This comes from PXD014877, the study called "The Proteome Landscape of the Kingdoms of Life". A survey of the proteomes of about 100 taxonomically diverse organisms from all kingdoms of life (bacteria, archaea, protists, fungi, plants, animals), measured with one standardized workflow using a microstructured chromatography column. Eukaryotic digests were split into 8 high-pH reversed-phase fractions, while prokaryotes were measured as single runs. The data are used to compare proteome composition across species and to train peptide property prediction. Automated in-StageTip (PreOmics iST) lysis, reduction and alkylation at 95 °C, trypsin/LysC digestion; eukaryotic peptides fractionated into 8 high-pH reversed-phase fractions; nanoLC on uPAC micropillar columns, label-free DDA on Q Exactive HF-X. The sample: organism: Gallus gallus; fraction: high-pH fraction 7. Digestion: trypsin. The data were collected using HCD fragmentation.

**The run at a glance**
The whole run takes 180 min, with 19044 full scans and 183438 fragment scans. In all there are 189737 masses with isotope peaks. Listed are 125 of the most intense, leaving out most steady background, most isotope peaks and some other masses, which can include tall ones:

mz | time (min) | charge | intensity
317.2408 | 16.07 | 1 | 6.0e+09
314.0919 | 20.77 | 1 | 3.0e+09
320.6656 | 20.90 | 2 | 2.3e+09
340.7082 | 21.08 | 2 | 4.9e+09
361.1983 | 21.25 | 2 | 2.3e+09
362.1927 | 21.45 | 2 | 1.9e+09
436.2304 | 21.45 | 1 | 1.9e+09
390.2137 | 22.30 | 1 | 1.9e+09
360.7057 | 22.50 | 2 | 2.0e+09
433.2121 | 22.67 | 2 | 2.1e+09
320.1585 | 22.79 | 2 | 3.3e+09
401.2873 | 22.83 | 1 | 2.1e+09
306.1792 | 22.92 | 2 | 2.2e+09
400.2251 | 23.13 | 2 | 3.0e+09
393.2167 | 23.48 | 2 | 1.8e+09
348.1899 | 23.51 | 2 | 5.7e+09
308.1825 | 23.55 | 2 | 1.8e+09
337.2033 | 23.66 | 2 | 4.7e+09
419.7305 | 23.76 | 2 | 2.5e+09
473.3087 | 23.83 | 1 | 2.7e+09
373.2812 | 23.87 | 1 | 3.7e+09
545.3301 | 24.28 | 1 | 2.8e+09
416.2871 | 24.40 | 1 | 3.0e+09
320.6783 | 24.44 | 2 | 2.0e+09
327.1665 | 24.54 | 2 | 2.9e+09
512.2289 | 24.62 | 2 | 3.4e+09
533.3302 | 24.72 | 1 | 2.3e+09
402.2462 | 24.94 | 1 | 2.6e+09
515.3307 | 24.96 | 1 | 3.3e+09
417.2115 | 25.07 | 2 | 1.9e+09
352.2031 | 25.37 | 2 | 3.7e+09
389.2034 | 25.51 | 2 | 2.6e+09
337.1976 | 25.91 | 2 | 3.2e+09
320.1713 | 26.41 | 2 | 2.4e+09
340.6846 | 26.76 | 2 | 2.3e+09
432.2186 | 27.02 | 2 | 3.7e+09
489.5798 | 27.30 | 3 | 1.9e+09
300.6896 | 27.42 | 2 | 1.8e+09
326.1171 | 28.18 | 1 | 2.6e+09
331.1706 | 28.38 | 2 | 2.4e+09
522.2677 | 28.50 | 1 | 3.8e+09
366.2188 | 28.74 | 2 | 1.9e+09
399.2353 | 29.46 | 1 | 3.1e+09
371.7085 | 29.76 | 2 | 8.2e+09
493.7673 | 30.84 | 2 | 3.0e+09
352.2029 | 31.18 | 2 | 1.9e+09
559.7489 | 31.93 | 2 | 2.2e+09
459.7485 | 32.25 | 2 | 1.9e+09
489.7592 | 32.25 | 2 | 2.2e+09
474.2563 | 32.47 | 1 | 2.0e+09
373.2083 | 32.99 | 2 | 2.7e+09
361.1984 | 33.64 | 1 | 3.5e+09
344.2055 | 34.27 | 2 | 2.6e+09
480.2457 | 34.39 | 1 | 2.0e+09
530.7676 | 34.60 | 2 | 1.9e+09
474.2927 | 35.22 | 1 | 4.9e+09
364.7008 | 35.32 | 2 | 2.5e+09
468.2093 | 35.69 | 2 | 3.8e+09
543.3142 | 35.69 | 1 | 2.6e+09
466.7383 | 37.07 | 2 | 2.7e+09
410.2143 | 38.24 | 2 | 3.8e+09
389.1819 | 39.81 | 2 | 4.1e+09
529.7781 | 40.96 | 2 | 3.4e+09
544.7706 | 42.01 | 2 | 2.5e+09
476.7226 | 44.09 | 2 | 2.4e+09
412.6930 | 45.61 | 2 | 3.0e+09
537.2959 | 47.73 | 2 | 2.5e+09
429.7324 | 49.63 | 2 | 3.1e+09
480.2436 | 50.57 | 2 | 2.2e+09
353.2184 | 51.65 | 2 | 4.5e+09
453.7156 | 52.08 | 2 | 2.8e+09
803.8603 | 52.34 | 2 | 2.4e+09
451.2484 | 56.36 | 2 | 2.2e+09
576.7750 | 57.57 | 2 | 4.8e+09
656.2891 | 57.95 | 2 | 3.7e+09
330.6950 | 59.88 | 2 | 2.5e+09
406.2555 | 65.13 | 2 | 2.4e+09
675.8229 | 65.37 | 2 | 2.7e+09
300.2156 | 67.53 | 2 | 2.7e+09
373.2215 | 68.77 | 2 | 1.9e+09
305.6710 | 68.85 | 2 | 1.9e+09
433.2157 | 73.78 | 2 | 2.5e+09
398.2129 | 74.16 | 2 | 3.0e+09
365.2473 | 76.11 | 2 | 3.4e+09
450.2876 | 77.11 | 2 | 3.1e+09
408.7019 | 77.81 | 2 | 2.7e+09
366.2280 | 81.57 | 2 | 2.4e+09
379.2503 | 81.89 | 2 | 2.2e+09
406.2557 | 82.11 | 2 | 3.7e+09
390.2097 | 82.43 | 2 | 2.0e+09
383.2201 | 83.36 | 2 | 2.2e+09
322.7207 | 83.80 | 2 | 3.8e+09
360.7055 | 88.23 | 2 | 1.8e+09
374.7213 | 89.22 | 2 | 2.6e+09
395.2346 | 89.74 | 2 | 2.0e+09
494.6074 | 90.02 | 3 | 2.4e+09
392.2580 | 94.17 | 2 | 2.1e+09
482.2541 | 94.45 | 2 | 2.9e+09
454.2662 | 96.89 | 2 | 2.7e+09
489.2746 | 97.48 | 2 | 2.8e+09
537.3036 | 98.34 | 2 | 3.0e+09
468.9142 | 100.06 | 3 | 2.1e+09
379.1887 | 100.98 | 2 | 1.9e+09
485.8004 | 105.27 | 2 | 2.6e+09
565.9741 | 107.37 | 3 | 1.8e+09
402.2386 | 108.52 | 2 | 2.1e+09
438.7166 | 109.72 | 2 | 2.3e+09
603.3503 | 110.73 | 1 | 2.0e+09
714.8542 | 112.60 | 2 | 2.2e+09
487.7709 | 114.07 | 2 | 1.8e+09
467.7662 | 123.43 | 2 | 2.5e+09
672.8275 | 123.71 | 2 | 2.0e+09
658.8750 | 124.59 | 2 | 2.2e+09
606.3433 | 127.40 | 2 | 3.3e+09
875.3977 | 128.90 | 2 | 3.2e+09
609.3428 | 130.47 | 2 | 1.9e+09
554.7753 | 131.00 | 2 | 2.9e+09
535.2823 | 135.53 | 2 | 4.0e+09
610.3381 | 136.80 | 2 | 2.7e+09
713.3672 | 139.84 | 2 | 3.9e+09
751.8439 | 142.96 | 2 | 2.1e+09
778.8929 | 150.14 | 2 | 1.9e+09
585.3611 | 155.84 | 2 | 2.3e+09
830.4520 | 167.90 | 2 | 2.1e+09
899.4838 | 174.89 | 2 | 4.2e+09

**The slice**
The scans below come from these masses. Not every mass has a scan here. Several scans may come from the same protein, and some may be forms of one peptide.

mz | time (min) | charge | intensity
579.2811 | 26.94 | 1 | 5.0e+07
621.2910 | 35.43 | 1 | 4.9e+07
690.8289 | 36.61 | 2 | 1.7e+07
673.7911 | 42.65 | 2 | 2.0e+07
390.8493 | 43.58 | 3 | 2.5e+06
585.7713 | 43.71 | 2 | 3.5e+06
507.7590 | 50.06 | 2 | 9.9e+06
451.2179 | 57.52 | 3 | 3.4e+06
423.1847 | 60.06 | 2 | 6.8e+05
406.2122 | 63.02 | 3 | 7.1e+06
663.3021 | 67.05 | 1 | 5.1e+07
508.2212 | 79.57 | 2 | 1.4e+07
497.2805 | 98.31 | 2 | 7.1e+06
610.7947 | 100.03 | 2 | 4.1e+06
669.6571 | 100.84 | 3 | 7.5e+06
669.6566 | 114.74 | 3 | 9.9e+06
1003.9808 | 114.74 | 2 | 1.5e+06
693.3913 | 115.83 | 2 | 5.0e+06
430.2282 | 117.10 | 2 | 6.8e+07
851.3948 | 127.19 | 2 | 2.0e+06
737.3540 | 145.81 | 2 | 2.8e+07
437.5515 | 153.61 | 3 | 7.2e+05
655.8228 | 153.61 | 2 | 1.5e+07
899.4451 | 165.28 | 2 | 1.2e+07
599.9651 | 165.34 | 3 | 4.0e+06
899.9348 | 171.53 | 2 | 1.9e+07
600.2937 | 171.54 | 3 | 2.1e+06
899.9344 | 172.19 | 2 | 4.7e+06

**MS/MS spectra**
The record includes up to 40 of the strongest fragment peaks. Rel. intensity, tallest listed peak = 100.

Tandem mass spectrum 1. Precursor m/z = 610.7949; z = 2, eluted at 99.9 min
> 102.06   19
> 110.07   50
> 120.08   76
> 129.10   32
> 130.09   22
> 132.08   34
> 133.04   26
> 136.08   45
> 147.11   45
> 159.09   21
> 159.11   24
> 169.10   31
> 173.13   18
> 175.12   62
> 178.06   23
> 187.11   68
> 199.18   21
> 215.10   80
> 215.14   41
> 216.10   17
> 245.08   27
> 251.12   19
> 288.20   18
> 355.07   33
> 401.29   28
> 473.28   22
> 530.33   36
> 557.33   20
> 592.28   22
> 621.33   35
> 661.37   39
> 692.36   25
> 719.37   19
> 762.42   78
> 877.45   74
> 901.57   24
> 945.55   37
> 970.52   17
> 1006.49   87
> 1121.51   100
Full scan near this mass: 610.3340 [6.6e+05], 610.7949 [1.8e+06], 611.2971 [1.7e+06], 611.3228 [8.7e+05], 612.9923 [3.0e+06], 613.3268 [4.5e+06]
First choice: VDEDTMELIR (prob. 99%)
From: Arachidonate--CoA ligase (SLC27A4, A0A8V1ABS5)
Explained peaks: 1121.51 -> y9; 1006.49 -> y8; 215.10 -> b2; 762.42 -> y6; 877.45 -> y7; 187.11 -> a2; 175.12 -> y1; 661.37 -> y5; 530.33 -> y4; 401.29 -> y3; 245.08 -> internal DE; 102.06 -> imm. E; 288.20 -> y2

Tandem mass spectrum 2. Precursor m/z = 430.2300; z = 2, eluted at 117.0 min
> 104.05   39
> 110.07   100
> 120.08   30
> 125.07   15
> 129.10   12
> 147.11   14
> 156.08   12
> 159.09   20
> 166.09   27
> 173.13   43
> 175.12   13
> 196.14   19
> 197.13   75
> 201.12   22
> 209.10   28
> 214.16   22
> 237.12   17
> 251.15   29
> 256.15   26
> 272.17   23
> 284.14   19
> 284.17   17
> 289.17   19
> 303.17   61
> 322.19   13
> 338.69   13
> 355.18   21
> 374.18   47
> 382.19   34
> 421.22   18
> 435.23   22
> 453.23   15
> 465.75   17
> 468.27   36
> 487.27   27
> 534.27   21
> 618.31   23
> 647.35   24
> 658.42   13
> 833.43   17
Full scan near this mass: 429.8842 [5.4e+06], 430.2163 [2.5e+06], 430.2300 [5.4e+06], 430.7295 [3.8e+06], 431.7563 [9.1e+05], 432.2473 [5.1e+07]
First choice: QLMIHAF (prob. 99%)
From: Dual specificity mitogen-activated protein kinase kinase 1 (MAP2K1, A0A8V0ZBN6)
Explained peaks: 110.07 -> imm. H; 303.17 -> b5-H2O 2+; 374.18 -> y3; 104.05 -> imm. M; 468.27 -> b4-H2O; 382.19 -> internal MIH; 120.08 -> imm. F; 251.15 -> internal IH; 209.10 -> internal HA; 166.09 -> y1; 487.27 -> y4; 618.31 -> y5; 214.16 -> a2; 355.18 -> b3-H2O; 421.22 -> prec-H2O 2+; 237.12 -> y2; 453.23 -> internal MIHA; 322.19 -> internal IHA; 338.69 -> b6-H2O 2+

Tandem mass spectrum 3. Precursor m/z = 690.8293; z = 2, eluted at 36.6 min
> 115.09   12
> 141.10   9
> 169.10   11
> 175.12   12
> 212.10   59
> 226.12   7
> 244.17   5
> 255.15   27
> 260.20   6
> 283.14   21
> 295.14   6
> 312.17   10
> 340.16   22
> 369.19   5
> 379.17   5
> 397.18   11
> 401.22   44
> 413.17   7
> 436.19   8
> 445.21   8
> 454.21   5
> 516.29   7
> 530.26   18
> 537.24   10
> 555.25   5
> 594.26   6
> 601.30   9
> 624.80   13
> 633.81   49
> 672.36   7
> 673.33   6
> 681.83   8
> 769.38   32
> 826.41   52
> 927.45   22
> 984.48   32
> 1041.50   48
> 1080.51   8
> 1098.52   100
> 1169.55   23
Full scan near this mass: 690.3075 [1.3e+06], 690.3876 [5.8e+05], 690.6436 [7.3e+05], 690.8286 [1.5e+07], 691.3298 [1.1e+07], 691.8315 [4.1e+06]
First choice: GGPAGGGTGPAAEPER (prob. 99%)
From: Ankyrin repeat domain 13C (ANKRD13C, A0A8V0ZXI8)
Explained peaks: 1098.52 -> y12; 212.10 -> b3; 826.41 -> y8; 633.81 -> y14 2+; 1041.50 -> y11; 401.22 -> y3; 984.48 -> y10; 769.38 -> y7; 255.15 -> a4; 1169.55 -> y13; 340.16 -> b5; 927.45 -> y9; 283.14 -> b4; 530.26 -> y4; 624.80 -> y14-H2O 2+; 175.12 -> y1; 397.18 -> b6; 169.10 -> internal PA; 537.24 -> b8-H2O; 312.17 -> a5; 601.30 -> y5; 141.10 -> internal PA-CO; 681.83 -> prec-H2O 2+; 1080.51 -> y12-H2O; 436.19 -> b7-H2O; 226.12 -> internal GPA; 594.26 -> b9-H2O; 454.21 -> b7; 555.25 -> b8; 379.17 -> b6-H2O; 369.19 -> a6

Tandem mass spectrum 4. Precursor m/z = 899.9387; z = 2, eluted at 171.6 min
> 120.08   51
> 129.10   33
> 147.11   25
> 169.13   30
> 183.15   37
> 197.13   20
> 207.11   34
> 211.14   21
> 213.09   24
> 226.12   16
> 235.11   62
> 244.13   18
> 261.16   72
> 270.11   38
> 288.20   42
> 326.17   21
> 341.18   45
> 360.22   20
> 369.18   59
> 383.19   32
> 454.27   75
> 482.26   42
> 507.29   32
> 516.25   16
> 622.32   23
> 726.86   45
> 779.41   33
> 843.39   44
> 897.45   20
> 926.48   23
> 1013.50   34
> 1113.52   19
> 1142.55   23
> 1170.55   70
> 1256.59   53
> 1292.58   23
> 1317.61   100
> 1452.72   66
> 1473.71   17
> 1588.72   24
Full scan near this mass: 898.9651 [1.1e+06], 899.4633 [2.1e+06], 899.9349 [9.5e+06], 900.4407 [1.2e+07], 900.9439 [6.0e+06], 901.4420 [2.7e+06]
First choice: LPN[Deamidated]GVFGSEFQDFVNK (prob. 99%)
From: Dual specificity mitogen-activated protein kinase kinase 1 (MAP2K1, A0A8V0ZBN6)
Explained peaks: 1317.61 -> y11; 454.27 -> a5; 261.16 -> y2; 1170.55 -> y10; 369.18 -> internal PN[Deamidated]GV; 120.08 -> imm. F; 843.39 -> y15 2+; 482.26 -> b5; 270.11 -> internal PN[Deamidated]G; 183.15 -> a2; 129.10 -> y1-H2O; 383.19 -> b4; 507.29 -> y4; 147.11 -> y1; 1588.72 -> y14; 213.09 -> internal PN[Deamidated]; 1292.58 -> b12; 622.32 -> y5; 211.14 -> b2; 326.17 -> b3; 360.22 -> y3; 897.45 -> y7; 1113.52 -> y9; 244.13 -> y2-NH3; 1473.71 -> y13; 516.25 -> internal PN[Deamidated]GVF

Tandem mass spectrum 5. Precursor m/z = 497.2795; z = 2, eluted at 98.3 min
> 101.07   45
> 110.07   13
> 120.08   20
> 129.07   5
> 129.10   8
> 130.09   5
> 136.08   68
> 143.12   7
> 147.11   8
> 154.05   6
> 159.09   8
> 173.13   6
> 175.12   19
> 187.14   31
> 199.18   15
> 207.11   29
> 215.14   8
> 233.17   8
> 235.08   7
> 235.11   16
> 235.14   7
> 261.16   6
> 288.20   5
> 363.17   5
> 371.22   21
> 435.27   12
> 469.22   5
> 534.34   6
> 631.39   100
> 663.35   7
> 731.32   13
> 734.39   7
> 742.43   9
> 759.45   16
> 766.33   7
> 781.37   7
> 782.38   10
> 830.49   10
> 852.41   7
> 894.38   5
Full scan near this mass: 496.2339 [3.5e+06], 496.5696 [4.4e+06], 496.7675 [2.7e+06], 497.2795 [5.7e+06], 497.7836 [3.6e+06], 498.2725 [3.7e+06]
First choice: YAQPVFLR (prob. 99%)
From: Arachidonate--CoA ligase (SLC27A4, A0A8V1ABS5)
Explained peaks: 631.39 -> y5; 136.08 -> imm. Y; 101.07 -> imm. Q; 207.11 -> a2; 120.08 -> imm. F; 175.12 -> y1; 235.11 -> b2; 759.45 -> y6; 435.27 -> y3; 830.49 -> y7; 742.43 -> y6-NH3; 233.17 -> internal FL-CO; 534.34 -> y4; 261.16 -> internal FL; 363.17 -> b3; 288.20 -> y2

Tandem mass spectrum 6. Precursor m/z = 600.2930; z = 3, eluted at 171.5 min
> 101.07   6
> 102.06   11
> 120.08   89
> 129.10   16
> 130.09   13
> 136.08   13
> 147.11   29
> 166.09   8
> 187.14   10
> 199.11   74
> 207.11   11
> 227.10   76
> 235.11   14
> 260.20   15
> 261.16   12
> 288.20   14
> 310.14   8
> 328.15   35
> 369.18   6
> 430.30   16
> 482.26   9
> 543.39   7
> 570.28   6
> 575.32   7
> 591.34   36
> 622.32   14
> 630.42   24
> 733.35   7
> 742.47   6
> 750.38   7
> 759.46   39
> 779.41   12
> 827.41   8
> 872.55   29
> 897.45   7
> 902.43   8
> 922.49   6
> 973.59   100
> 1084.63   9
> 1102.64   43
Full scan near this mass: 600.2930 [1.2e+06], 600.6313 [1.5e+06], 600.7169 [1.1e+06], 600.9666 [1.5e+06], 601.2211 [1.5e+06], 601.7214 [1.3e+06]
The same neutral mass as scan 4, in a different charge state and at about the same time. Recurring here: that scan's b5, y1, y2, y5 and y7.
First choice: LPN[Deamidated]GVFGSEFQDFVNK (prob. 85%); else something else (prob. 15%)
From: Dual specificity mitogen-activated protein kinase kinase 1 (MAP2K1, A0A8V0ZBN6)
Explained peaks: 120.08 -> imm. F; 147.11 -> y1; 129.10 -> y1-H2O; 622.32 -> y5; 130.09 -> y1-NH3; 261.16 -> y2; 102.06 -> imm. E; 482.26 -> b5; 902.43 -> b9; 733.35 -> y6-NH3; 750.38 -> y6; 897.45 -> y7; 369.18 -> internal PN[Deamidated]GV; 101.07 -> imm. Q

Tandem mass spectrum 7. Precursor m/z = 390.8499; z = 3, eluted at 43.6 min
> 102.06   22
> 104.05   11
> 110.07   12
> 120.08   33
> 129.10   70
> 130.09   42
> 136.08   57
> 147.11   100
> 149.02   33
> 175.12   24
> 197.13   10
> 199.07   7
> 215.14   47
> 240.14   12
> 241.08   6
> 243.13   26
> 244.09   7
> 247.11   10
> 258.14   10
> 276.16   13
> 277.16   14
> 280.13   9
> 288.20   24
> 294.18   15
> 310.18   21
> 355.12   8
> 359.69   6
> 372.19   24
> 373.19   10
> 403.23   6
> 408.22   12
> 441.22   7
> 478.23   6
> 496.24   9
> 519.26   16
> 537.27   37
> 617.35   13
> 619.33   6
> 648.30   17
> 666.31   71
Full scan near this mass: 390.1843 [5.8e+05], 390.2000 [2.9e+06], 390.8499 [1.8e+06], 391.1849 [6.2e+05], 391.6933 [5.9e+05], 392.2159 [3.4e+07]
First choice: KLEEDDMYK (prob. 90%)
From: Multidrug resistance-associated protein 4 (ABCC4, A0A165EAY6)
Explained peaks: 147.11 -> y1; 129.10 -> y1-H2O; 136.08 -> imm. Y; 130.09 -> y1-NH3; 102.06 -> imm. E; 310.18 -> y2; 104.05 -> imm. M; 441.22 -> y3

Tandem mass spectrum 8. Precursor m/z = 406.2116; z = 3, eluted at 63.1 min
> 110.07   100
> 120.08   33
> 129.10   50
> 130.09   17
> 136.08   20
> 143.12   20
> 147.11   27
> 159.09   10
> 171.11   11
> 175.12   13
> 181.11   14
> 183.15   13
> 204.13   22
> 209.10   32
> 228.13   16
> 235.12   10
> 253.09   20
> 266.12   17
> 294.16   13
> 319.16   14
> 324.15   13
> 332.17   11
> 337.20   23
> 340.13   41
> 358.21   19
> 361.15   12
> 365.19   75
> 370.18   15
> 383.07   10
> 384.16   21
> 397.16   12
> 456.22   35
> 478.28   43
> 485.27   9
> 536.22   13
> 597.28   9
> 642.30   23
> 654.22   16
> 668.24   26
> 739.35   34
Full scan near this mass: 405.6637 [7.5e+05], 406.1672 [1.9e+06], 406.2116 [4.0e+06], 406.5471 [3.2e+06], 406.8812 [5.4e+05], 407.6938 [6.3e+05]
First choice: HAGVLPWHDGK (prob. 99%)
From: Lipid scramblase CLPTM1L (CLPTM1L, Q5ZKJ0)
Explained peaks: 110.07 -> imm. H; 365.19 -> b4; 129.10 -> y1-H2O; 478.28 -> b5; 456.22 -> y4; 739.35 -> y6; 209.10 -> b2; 147.11 -> y1; 642.30 -> y5; 337.20 -> a4; 204.13 -> y2; 253.09 -> internal HD; 266.12 -> b3; 130.09 -> y1-NH3; 228.13 -> internal AGV; 370.18 -> y6 2+; 319.16 -> y3; 181.11 -> a2; 324.15 -> internal WH; 536.22 -> internal PWHD; 159.09 -> imm. W

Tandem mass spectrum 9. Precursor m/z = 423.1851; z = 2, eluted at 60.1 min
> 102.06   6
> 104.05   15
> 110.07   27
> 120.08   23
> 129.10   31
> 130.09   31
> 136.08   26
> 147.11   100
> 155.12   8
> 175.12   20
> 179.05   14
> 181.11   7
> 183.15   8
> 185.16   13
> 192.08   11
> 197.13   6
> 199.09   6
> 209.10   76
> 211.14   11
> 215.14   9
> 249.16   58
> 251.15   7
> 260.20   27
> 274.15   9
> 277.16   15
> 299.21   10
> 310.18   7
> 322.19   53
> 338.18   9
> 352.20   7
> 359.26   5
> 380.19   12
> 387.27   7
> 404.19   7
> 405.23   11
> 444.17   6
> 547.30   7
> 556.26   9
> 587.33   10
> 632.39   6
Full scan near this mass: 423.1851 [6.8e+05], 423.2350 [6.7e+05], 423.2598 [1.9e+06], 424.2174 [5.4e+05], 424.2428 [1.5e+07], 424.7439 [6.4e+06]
First choice: not identified

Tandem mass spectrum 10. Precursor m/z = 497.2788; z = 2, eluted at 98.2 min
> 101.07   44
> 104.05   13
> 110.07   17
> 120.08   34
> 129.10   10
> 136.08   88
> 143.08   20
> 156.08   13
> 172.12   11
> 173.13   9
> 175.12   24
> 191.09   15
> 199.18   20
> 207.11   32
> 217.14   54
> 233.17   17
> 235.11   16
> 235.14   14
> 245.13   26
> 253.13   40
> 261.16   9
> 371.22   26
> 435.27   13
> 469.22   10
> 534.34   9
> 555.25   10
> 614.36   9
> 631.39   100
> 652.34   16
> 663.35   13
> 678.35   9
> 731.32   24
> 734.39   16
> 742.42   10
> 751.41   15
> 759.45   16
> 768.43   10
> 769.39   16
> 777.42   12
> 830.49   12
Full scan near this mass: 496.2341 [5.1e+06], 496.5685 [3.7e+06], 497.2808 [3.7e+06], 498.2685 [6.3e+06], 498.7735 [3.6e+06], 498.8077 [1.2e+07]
The same precursor as scan 5 and at about the same time. The peaks in common include that scan's b2, y1, y3, y4, y5, y6 and y7.
First choice: YAQPVFLR (prob. 99%)
From: Arachidonate--CoA ligase (SLC27A4, A0A8V1ABS5)
Explained peaks: 631.39 -> y5; 136.08 -> imm. Y; 101.07 -> imm. Q; 120.08 -> imm. F; 207.11 -> a2; 175.12 -> y1; 233.17 -> internal FL-CO; 235.11 -> b2; 759.45 -> y6; 435.27 -> y3; 830.49 -> y7; 742.42 -> y6-NH3; 534.34 -> y4; 614.36 -> y5-NH3; 261.16 -> internal FL

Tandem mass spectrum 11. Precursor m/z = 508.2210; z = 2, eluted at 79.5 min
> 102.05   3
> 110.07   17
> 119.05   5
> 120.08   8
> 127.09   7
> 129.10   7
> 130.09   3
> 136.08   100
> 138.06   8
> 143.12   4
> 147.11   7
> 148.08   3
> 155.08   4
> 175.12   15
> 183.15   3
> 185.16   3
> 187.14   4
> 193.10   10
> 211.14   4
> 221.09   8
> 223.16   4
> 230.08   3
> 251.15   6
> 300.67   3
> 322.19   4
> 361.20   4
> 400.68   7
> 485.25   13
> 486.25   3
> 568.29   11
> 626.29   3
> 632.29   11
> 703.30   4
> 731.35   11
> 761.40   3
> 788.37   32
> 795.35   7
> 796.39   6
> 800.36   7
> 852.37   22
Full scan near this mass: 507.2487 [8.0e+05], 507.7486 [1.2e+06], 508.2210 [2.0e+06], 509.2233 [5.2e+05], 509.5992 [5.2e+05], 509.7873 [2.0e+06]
First choice: YGYM[Oxidation]YFR (prob. 99%)
From: Arachidonate--CoA ligase (SLC27A4, A0A8V1ABS5)
Explained peaks: 136.08 -> imm. Y; 788.37 -> y6-CH4SO; 852.37 -> y6; 175.12 -> y1; 485.25 -> y3; 568.29 -> y4-CH4SO; 632.29 -> y4; 731.35 -> y5-CH4SO; 193.10 -> a2; 120.08 -> imm. F; 221.09 -> b2; 795.35 -> y5; 322.19 -> y2

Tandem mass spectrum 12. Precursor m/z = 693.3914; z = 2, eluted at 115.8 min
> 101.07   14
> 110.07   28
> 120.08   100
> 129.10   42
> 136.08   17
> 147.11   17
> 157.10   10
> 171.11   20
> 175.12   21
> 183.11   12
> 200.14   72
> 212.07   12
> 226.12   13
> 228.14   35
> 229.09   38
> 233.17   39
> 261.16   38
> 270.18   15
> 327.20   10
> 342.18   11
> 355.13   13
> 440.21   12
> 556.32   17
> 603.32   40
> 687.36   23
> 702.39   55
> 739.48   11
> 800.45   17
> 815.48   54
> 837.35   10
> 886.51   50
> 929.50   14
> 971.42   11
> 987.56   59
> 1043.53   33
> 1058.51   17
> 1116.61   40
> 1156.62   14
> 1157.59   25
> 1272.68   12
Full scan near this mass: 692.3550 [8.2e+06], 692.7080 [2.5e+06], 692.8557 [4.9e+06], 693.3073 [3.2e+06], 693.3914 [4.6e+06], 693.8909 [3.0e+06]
First choice: IGVETALVNSNLR (prob. 99%)
From: Arachidonate--CoA ligase (SLC27A4, A0A8V1ABS5)
Explained peaks: 987.56 -> y9; 702.39 -> y6; 815.48 -> y7; 886.51 -> y8; 1116.61 -> y10; 603.32 -> y5; 175.12 -> y1; 171.11 -> b2; 270.18 -> b3; 1272.68 -> y12; 327.20 -> internal LVN
Likely co-fragmented peptide: NNLNELMNGPIR (2+), giving 229.09 -> b2; 342.18 -> b3; 556.32 -> y5; 687.36 -> y6; 1043.53 -> y9; 1156.62 -> y10

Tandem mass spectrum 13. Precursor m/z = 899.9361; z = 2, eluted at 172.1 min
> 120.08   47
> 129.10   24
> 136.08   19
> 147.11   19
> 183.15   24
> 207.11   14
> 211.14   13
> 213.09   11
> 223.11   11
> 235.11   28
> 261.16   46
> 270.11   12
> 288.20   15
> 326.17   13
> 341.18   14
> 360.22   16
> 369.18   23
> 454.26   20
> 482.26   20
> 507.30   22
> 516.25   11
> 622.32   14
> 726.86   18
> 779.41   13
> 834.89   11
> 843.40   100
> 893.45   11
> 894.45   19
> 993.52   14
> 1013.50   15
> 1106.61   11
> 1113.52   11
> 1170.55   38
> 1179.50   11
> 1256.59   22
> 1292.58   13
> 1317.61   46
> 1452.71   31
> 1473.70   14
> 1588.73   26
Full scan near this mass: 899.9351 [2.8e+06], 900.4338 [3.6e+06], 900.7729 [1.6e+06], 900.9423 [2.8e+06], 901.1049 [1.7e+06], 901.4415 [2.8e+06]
The same neutral mass as scan 6, in a different charge state. Recurring here: that scan's b5, y1, y2 and y5.
First choice: LPN[Deamidated]GVFGSEFQDFVNK (prob. 99%)
From: Dual specificity mitogen-activated protein kinase kinase 1 (MAP2K1, A0A8V0ZBN6)
Explained peaks: 843.40 -> y15 2+; 120.08 -> imm. F; 1317.61 -> y11; 261.16 -> y2; 1170.55 -> y10; 1588.73 -> y14; 129.10 -> y1-H2O; 183.15 -> a2; 369.18 -> internal PN[Deamidated]GV; 507.30 -> y4; 454.26 -> a5; 482.26 -> b5; 147.11 -> y1; 360.22 -> y3; 622.32 -> y5; 1473.70 -> y13; 326.17 -> b3; 1292.58 -> b12; 211.14 -> b2; 270.11 -> internal PN[Deamidated]G; 834.89 -> y15-NH3 2+; 1113.52 -> y9; 213.09 -> internal PN[Deamidated]; 516.25 -> internal PN[Deamidated]GVF

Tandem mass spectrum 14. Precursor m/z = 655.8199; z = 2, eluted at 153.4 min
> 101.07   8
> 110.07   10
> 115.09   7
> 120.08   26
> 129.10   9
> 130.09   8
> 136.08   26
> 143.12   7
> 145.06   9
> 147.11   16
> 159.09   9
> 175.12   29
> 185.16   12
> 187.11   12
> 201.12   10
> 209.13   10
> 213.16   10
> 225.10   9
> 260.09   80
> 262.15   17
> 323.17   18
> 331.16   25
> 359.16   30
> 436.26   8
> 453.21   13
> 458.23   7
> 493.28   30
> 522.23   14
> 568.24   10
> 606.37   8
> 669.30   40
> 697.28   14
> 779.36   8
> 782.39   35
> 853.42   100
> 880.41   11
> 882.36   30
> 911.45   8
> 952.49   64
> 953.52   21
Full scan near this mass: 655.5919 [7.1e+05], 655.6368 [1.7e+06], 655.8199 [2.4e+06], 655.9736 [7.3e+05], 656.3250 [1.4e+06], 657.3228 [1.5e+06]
First choice: SGDVVALFMESR (prob. 90%)
From: Arachidonate--CoA ligase (SLC27A4, A0A8V1ABS5)
Explained peaks: 853.42 -> y7; 260.09 -> b3; 952.49 -> y8; 669.30 -> y5; 782.39 -> y6; 359.16 -> b4; 175.12 -> y1; 120.08 -> imm. F; 331.16 -> a4; 262.15 -> y2; 522.23 -> y4; 145.06 -> b2

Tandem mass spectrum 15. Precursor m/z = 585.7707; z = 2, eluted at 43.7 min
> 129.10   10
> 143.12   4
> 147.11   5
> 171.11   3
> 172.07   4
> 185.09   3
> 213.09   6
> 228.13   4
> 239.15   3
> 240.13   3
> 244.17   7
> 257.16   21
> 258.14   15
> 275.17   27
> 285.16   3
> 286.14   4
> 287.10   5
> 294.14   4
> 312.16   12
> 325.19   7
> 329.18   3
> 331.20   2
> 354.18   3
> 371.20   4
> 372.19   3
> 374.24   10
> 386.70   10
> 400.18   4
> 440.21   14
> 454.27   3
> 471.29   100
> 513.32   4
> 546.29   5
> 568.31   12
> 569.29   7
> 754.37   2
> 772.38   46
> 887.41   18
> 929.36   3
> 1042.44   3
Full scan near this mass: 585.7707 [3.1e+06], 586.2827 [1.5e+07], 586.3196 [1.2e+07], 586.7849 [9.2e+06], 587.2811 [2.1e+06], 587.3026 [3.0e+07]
First choice: KLEEDDMYK (prob. 80%); else something else (prob. 20%)
From: Multidrug resistance-associated protein 4 (ABCC4, A0A165EAY6), if the peptide is right
Explained peaks: 129.10 -> y1-H2O; 147.11 -> y1; 929.36 -> y7; 1042.44 -> y8
Likely co-fragmented peptide: GGGLDPETNSPK (2+), giving 172.07 -> b3; 244.17 -> y2; 285.16 -> b4; 331.20 -> y3; 400.18 -> b5; 546.29 -> y5; 772.38 -> y7; 887.41 -> y8

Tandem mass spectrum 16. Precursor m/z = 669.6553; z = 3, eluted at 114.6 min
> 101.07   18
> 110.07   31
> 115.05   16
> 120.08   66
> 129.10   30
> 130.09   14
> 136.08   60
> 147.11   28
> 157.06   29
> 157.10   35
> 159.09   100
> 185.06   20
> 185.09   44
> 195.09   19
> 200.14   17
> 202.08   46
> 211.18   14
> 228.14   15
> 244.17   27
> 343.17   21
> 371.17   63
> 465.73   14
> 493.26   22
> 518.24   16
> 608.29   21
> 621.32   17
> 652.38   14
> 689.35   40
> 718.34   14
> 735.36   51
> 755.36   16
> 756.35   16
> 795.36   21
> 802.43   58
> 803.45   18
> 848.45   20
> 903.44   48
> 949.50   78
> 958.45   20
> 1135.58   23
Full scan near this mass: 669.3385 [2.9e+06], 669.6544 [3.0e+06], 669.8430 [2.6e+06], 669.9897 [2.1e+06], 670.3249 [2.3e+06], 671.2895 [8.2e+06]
First choice: SNPLQHFDGYLNQSATSK (prob. 90%)
From: Arachidonate--CoA ligase (SLC27A4, A0A8V1ABS5)
Explained peaks: 120.08 -> imm. F; 136.08 -> imm. Y; 735.36 -> y7; 903.44 -> y16 2+; 202.08 -> b2; 110.07 -> imm. H; 129.10 -> y1-H2O; 147.11 -> y1; 493.26 -> y5; 848.45 -> y8; 185.06 -> b2-NH3; 101.07 -> imm. Q; 621.32 -> y6; 200.14 -> internal LN-CO; 228.14 -> internal LN; 130.09 -> y1-NH3; 718.34 -> y7-NH3

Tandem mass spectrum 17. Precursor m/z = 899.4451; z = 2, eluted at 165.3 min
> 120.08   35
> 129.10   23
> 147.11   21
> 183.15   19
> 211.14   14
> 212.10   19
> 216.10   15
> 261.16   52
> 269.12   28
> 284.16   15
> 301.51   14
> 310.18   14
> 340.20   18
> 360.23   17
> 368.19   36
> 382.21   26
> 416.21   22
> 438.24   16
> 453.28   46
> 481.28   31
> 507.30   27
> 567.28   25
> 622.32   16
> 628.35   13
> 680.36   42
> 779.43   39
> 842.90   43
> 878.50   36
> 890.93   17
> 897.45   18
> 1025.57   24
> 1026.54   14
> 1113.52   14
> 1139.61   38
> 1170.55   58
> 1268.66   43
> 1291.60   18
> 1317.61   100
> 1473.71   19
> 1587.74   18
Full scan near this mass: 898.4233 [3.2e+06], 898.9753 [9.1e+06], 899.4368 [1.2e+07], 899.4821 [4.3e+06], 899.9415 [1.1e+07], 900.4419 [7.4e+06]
Relative to scan 6, this peptide measures about 0.98 Da lighter. Shared peaks include scan 6's y1, y2, y5 and y7. Moved by the same mass: that scan's b5 to 481.28.
First choice: LPNGVFGSEFQDFVNK (prob. 99%)
From: Dual specificity mitogen-activated protein kinase kinase 1 (MAP2K1, A0A8V0ZBN6)
Explained peaks: 1317.61 -> y11; 1170.55 -> y10; 261.16 -> y2; 453.28 -> a5; 842.90 -> y15 2+; 368.19 -> internal PNGV; 120.08 -> imm. F; 481.28 -> b5; 269.12 -> internal PNG; 507.30 -> y4; 382.21 -> b4; 129.10 -> y1-H2O; 147.11 -> y1; 183.15 -> a2; 1473.71 -> y13; 212.10 -> internal PN; 1587.74 -> y14; 897.45 -> y7; 1291.60 -> b12; 890.93 -> prec-NH3 2+; 360.23 -> y3; 622.32 -> y5; 211.14 -> b2; 1113.52 -> y9; 628.35 -> b6
Likely co-fragmented peptide: ISTNLENFVVLEQYK (2+), giving 310.18 -> y2; 416.21 -> b4; 438.24 -> y3; 567.28 -> y4; 680.36 -> y5; 779.43 -> y6; 878.50 -> y7; 1025.57 -> y8; 1139.61 -> y9; 1268.66 -> y10

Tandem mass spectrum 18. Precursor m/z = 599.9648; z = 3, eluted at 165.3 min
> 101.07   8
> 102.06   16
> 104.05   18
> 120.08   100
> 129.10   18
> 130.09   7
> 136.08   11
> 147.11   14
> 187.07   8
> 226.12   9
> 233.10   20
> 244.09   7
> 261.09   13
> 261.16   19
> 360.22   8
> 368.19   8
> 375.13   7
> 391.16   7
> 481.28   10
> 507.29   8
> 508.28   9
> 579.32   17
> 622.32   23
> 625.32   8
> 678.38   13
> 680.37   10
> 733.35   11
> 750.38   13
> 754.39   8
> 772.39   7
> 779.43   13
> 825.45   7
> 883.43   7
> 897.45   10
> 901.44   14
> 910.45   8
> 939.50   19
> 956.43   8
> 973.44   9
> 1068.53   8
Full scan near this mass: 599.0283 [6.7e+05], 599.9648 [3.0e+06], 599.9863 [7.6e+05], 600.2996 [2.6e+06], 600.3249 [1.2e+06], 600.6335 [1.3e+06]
Same neutral mass as scan 17, in a different charge state and at about the same time. Recurring here: that scan's b5, y1, y2, y3, y4, y5 and y7.
First choice: LPNGVFGSEFQDFVNK (prob. 99%)
From: Dual specificity mitogen-activated protein kinase kinase 1 (MAP2K1, A0A8V0ZBN6)
Explained peaks: 120.08 -> imm. F; 622.32 -> y5; 261.16 -> y2; 129.10 -> y1-H2O; 102.06 -> imm. E; 147.11 -> y1; 901.44 -> b9; 750.38 -> y6; 733.35 -> y6-NH3; 481.28 -> b5; 897.45 -> y7; 360.22 -> y3; 101.07 -> imm. Q; 754.39 -> b8-H2O; 368.19 -> internal PNGV; 507.29 -> y4; 130.09 -> y1-NH3; 883.43 -> b9-H2O; 244.09 -> internal QD; 391.16 -> internal FQD

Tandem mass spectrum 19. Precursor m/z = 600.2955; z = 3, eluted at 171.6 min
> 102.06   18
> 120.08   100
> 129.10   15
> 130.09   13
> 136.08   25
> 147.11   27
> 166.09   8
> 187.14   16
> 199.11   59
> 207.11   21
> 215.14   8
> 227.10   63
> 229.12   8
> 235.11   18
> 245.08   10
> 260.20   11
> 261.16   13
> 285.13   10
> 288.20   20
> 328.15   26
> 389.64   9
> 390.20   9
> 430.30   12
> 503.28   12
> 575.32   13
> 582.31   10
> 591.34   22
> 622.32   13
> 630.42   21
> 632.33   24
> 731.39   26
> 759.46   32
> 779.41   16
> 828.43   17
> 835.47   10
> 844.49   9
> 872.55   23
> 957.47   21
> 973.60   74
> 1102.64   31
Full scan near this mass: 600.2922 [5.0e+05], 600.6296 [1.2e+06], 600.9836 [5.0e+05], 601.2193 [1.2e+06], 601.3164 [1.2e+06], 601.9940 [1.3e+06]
First choice: LPN[Deamidated]GVFGSEFQDFVNK (prob. 45%); else something else (prob. 55%)
From: Dual specificity mitogen-activated protein kinase kinase 1 (MAP2K1, A0A8V0ZBN6), if the peptide is right
Explained peaks: 120.08 -> imm. F; 147.11 -> y1; 102.06 -> imm. E; 129.10 -> y1-H2O; 622.32 -> y5; 261.16 -> y2; 130.09 -> y1-NH3

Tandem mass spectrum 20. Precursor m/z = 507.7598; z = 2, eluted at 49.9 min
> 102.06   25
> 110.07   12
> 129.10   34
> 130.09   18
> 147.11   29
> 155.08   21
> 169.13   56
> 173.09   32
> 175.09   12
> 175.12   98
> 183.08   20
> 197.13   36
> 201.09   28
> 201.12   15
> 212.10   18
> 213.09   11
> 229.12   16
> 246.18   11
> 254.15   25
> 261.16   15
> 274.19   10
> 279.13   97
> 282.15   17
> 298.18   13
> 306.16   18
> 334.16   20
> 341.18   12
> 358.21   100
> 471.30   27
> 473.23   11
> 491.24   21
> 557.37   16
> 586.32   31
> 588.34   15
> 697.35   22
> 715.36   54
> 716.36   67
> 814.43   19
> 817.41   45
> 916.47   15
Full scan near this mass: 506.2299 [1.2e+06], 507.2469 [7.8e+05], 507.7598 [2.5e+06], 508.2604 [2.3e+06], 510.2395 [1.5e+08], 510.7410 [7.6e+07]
First choice: EAVEDLPNK (prob. 99%)
From: Multidrug resistance-associated protein 4 (ABCC4, A0A165EAY6)
Explained peaks: 358.21 -> y3; 715.36 -> y6; 129.10 -> y1-H2O; 173.09 -> a2; 586.32 -> y5; 147.11 -> y1; 201.09 -> b2; 471.30 -> y4; 102.06 -> a1; 697.35 -> y6-H2O; 183.08 -> b2-H2O; 814.43 -> y7; 130.09 -> y1-NH3; 282.15 -> b3-H2O; 261.16 -> y2; 341.18 -> y3-NH3

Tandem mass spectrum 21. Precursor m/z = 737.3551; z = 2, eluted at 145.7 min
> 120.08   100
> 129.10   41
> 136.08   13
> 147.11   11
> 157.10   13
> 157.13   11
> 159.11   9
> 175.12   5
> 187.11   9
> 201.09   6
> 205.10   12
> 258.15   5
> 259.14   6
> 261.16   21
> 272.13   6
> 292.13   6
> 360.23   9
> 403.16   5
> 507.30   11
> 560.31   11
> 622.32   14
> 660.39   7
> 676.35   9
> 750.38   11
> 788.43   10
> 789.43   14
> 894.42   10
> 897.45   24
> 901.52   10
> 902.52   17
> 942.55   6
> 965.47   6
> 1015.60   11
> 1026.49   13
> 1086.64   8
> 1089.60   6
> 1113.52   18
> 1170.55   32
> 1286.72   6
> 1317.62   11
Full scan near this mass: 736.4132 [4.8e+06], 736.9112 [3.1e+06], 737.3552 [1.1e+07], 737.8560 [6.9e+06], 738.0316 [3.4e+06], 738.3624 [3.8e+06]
Relative to scan 18, this peptide measures about 324.18 Da lighter. The peaks in common include scan 18's y1, y2, y3, y4, y5, y6 and y7. Shifted by that mass: scan 18's b5 to 157.10 (b2 here).
First choice: GVFGSEFQDFVNK (prob. 99%)
From: Dual specificity mitogen-activated protein kinase kinase 1 (MAP2K1, A0A8V0ZBN6)
Explained peaks: 120.08 -> imm. F; 129.10 -> a2; 1170.55 -> y10; 897.45 -> y7; 261.16 -> y2; 1113.52 -> y9; 622.32 -> y5; 157.10 -> b2; 1026.49 -> y8; 205.10 -> internal FG; 507.30 -> y4; 147.11 -> y1; 750.38 -> y6; 1317.62 -> y11; 360.23 -> y3; 292.13 -> internal FGS

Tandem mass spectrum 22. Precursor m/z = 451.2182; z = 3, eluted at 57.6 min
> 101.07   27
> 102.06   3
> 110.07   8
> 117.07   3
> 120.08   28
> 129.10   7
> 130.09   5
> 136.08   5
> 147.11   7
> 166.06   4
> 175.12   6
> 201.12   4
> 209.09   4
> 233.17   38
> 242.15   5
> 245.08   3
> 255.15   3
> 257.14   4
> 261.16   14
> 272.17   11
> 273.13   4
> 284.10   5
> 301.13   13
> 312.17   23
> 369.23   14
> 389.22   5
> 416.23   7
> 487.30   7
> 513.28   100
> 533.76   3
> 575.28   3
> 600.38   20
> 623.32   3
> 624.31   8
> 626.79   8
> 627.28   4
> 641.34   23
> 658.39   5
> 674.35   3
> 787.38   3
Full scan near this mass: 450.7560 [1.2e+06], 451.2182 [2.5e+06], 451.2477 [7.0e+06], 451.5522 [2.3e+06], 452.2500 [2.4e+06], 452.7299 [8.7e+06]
First choice: VGELK[Carbamidomethyl]DDDFEK (prob. 30%); else something else (prob. 70%)
From: Dual specificity mitogen-activated protein kinase kinase 1 (MAP2K1, A0A8V0ZBN6), if the peptide is right
Explained peaks: 120.08 -> imm. F; 626.79 -> y10 2+; 147.11 -> y1; 129.10 -> a2; 130.09 -> y1-NH3; 533.76 -> y8 2+; 102.06 -> imm. E

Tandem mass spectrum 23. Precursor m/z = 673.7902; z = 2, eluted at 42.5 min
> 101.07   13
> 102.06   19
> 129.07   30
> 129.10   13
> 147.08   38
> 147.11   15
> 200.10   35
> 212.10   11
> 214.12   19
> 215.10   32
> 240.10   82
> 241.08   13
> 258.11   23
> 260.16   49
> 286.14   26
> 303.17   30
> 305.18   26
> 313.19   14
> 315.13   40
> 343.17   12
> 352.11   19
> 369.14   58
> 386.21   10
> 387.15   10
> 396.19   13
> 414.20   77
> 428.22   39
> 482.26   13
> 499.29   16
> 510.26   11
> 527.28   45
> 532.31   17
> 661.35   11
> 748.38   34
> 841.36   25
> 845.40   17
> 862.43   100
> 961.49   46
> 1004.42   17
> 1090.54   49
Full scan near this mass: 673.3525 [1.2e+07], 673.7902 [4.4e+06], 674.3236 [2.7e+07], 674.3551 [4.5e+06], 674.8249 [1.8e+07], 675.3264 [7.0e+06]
First choice: VNEYGESYEEK (prob. 70%); else something else (prob. 30%)
From: Lipid scramblase CLPTM1L (CLPTM1L, Q5ZKJ0), if the peptide is right
Explained peaks: 841.36 -> y7; 102.06 -> imm. E; 214.12 -> b2; 1004.42 -> y8; 147.11 -> y1; 129.10 -> y1-H2O; 343.17 -> b3

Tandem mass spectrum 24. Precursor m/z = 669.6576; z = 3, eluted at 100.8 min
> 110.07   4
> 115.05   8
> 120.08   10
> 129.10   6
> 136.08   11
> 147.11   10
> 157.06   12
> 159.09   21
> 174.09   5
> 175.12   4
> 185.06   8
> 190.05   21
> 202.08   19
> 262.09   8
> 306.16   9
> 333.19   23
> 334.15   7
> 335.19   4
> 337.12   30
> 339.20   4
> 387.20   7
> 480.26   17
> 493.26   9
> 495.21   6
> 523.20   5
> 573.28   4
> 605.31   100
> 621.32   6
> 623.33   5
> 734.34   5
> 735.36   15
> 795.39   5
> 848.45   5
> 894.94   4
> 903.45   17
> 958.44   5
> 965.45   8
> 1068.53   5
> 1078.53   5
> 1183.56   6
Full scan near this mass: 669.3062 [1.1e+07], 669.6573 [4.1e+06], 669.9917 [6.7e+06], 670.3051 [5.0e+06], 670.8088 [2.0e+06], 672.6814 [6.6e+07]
Same precursor as scan 16, but 14 min earlier. The peaks in common include that scan's b2, y1, y5, y6, y7, y8 and y16 2+.
First choice: SNPLQHFDGYLNQSATSK (prob. 99%)
From: Arachidonate--CoA ligase (SLC27A4, A0A8V1ABS5)
Explained peaks: 202.08 -> b2; 903.45 -> y16 2+; 735.36 -> y7; 136.08 -> imm. Y; 120.08 -> imm. F; 147.11 -> y1; 493.26 -> y5; 185.06 -> b2-NH3; 129.10 -> y1-H2O; 1183.56 -> y11; 621.32 -> y6; 848.45 -> y8; 1068.53 -> y10; 623.33 -> internal PLQHF; 734.34 -> y13 2+; 174.09 -> a2; 335.19 -> y3; 339.20 -> internal PLQ; 894.94 -> y16-NH3 2+; 110.07 -> imm. H

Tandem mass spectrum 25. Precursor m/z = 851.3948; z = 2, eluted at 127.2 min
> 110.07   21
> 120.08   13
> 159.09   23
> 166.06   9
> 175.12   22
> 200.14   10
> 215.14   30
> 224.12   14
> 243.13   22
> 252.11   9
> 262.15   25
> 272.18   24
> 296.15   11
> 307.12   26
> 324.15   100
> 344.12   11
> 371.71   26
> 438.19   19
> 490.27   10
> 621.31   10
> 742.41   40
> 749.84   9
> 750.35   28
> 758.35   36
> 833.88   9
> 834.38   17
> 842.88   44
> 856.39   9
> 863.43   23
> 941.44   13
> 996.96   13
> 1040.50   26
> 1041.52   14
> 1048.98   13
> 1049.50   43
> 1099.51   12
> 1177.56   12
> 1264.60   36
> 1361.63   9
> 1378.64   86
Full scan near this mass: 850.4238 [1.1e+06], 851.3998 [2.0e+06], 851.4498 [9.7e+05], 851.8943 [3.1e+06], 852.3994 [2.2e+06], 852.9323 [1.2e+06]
First choice: WHNSQWLEMVESR (prob. 99%)
From: Kinesin-associated protein 3 (KIFAP3, Q92845, Homo sapiens)
Explained peaks: 324.15 -> b2; 1378.64 -> y11; 842.88 -> prec-NH3 2+; 1049.50 -> y8; 758.35 -> y12 2+; 1264.60 -> y10; 215.14 -> internal LE-CO; 750.35 -> y6; 262.15 -> y2; 863.43 -> y7; 159.09 -> imm. W; 243.13 -> internal LE; 175.12 -> y1; 110.07 -> imm. H; 438.19 -> b3; 1177.56 -> y9; 296.15 -> a2; 490.27 -> y4; 621.31 -> y5; 252.11 -> internal HN; 749.84 -> y12-NH3 2+; 1361.63 -> y11-NH3

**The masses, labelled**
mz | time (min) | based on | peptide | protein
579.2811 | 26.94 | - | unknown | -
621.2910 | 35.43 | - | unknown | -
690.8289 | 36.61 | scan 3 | GGPAGGGTGPAAEPER | ANKRD13C
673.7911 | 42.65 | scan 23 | VNEYGESYEEK (uncertain) | CLPTM1L, if the peptide is right
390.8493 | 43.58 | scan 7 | KLEEDDMYK | ABCC4
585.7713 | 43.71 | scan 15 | KLEEDDMYK (uncertain) | ABCC4, if the peptide is right
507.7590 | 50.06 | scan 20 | EAVEDLPNK | ABCC4
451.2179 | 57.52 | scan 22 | VGELK[Carbamidomethyl]DDDFEK (only a guess) | MAP2K1, if the peptide is right
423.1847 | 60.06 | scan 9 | unknown | -
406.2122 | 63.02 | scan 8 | HAGVLPWHDGK | CLPTM1L
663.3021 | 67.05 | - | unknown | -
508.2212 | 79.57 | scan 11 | YGYM[Oxidation]YFR | SLC27A4
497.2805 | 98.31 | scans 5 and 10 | YAQPVFLR | SLC27A4
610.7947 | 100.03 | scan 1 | VDEDTMELIR | SLC27A4
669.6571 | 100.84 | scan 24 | SNPLQHFDGYLNQSATSK | SLC27A4
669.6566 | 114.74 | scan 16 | SNPLQHFDGYLNQSATSK | SLC27A4
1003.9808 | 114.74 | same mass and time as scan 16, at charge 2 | SNPLQHFDGYLNQSATSK | SLC27A4
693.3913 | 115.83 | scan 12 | IGVETALVNSNLR | SLC27A4
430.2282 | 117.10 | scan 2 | QLMIHAF | MAP2K1
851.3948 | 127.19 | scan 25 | WHNSQWLEMVESR | KIFAP3
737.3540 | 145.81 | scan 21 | GVFGSEFQDFVNK | MAP2K1
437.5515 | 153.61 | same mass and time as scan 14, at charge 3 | SGDVVALFMESR | SLC27A4
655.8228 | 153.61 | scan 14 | SGDVVALFMESR | SLC27A4
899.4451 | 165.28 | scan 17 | LPNGVFGSEFQDFVNK | MAP2K1
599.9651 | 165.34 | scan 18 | LPNGVFGSEFQDFVNK | MAP2K1
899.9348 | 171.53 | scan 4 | LPN[Deamidated]GVFGSEFQDFVNK | MAP2K1
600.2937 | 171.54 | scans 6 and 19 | LPN[Deamidated]GVFGSEFQDFVNK | MAP2K1
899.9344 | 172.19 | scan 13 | LPN[Deamidated]GVFGSEFQDFVNK | MAP2K1

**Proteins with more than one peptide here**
- Scans 1, 5, 10, 11, 12, 14, 16 and 24: 6 peptides of Arachidonate--CoA ligase (SLC27A4, A0A8V1ABS5). These scans cover residues 162-173, 186-198, 458-467, 491-508, 533-539 and 613-620 of its 680 residues.
- Scans 2, 4, 6, 13, 17, 18 and 21: 3 peptides of Dual specificity mitogen-activated protein kinase kinase 1 (MAP2K1, A0A8V0ZBN6). These scans cover residues 385-400 and 414-420 of its 453 residues. Scans 19 and 22 may belong here too.
- Scans 7 and 20: 2 peptides of Multidrug resistance-associated protein 4 (ABCC4, A0A165EAY6). These scans cover residues 38-46 and 1181-1189 of its 1349 residues. Scan 15 may belong here too.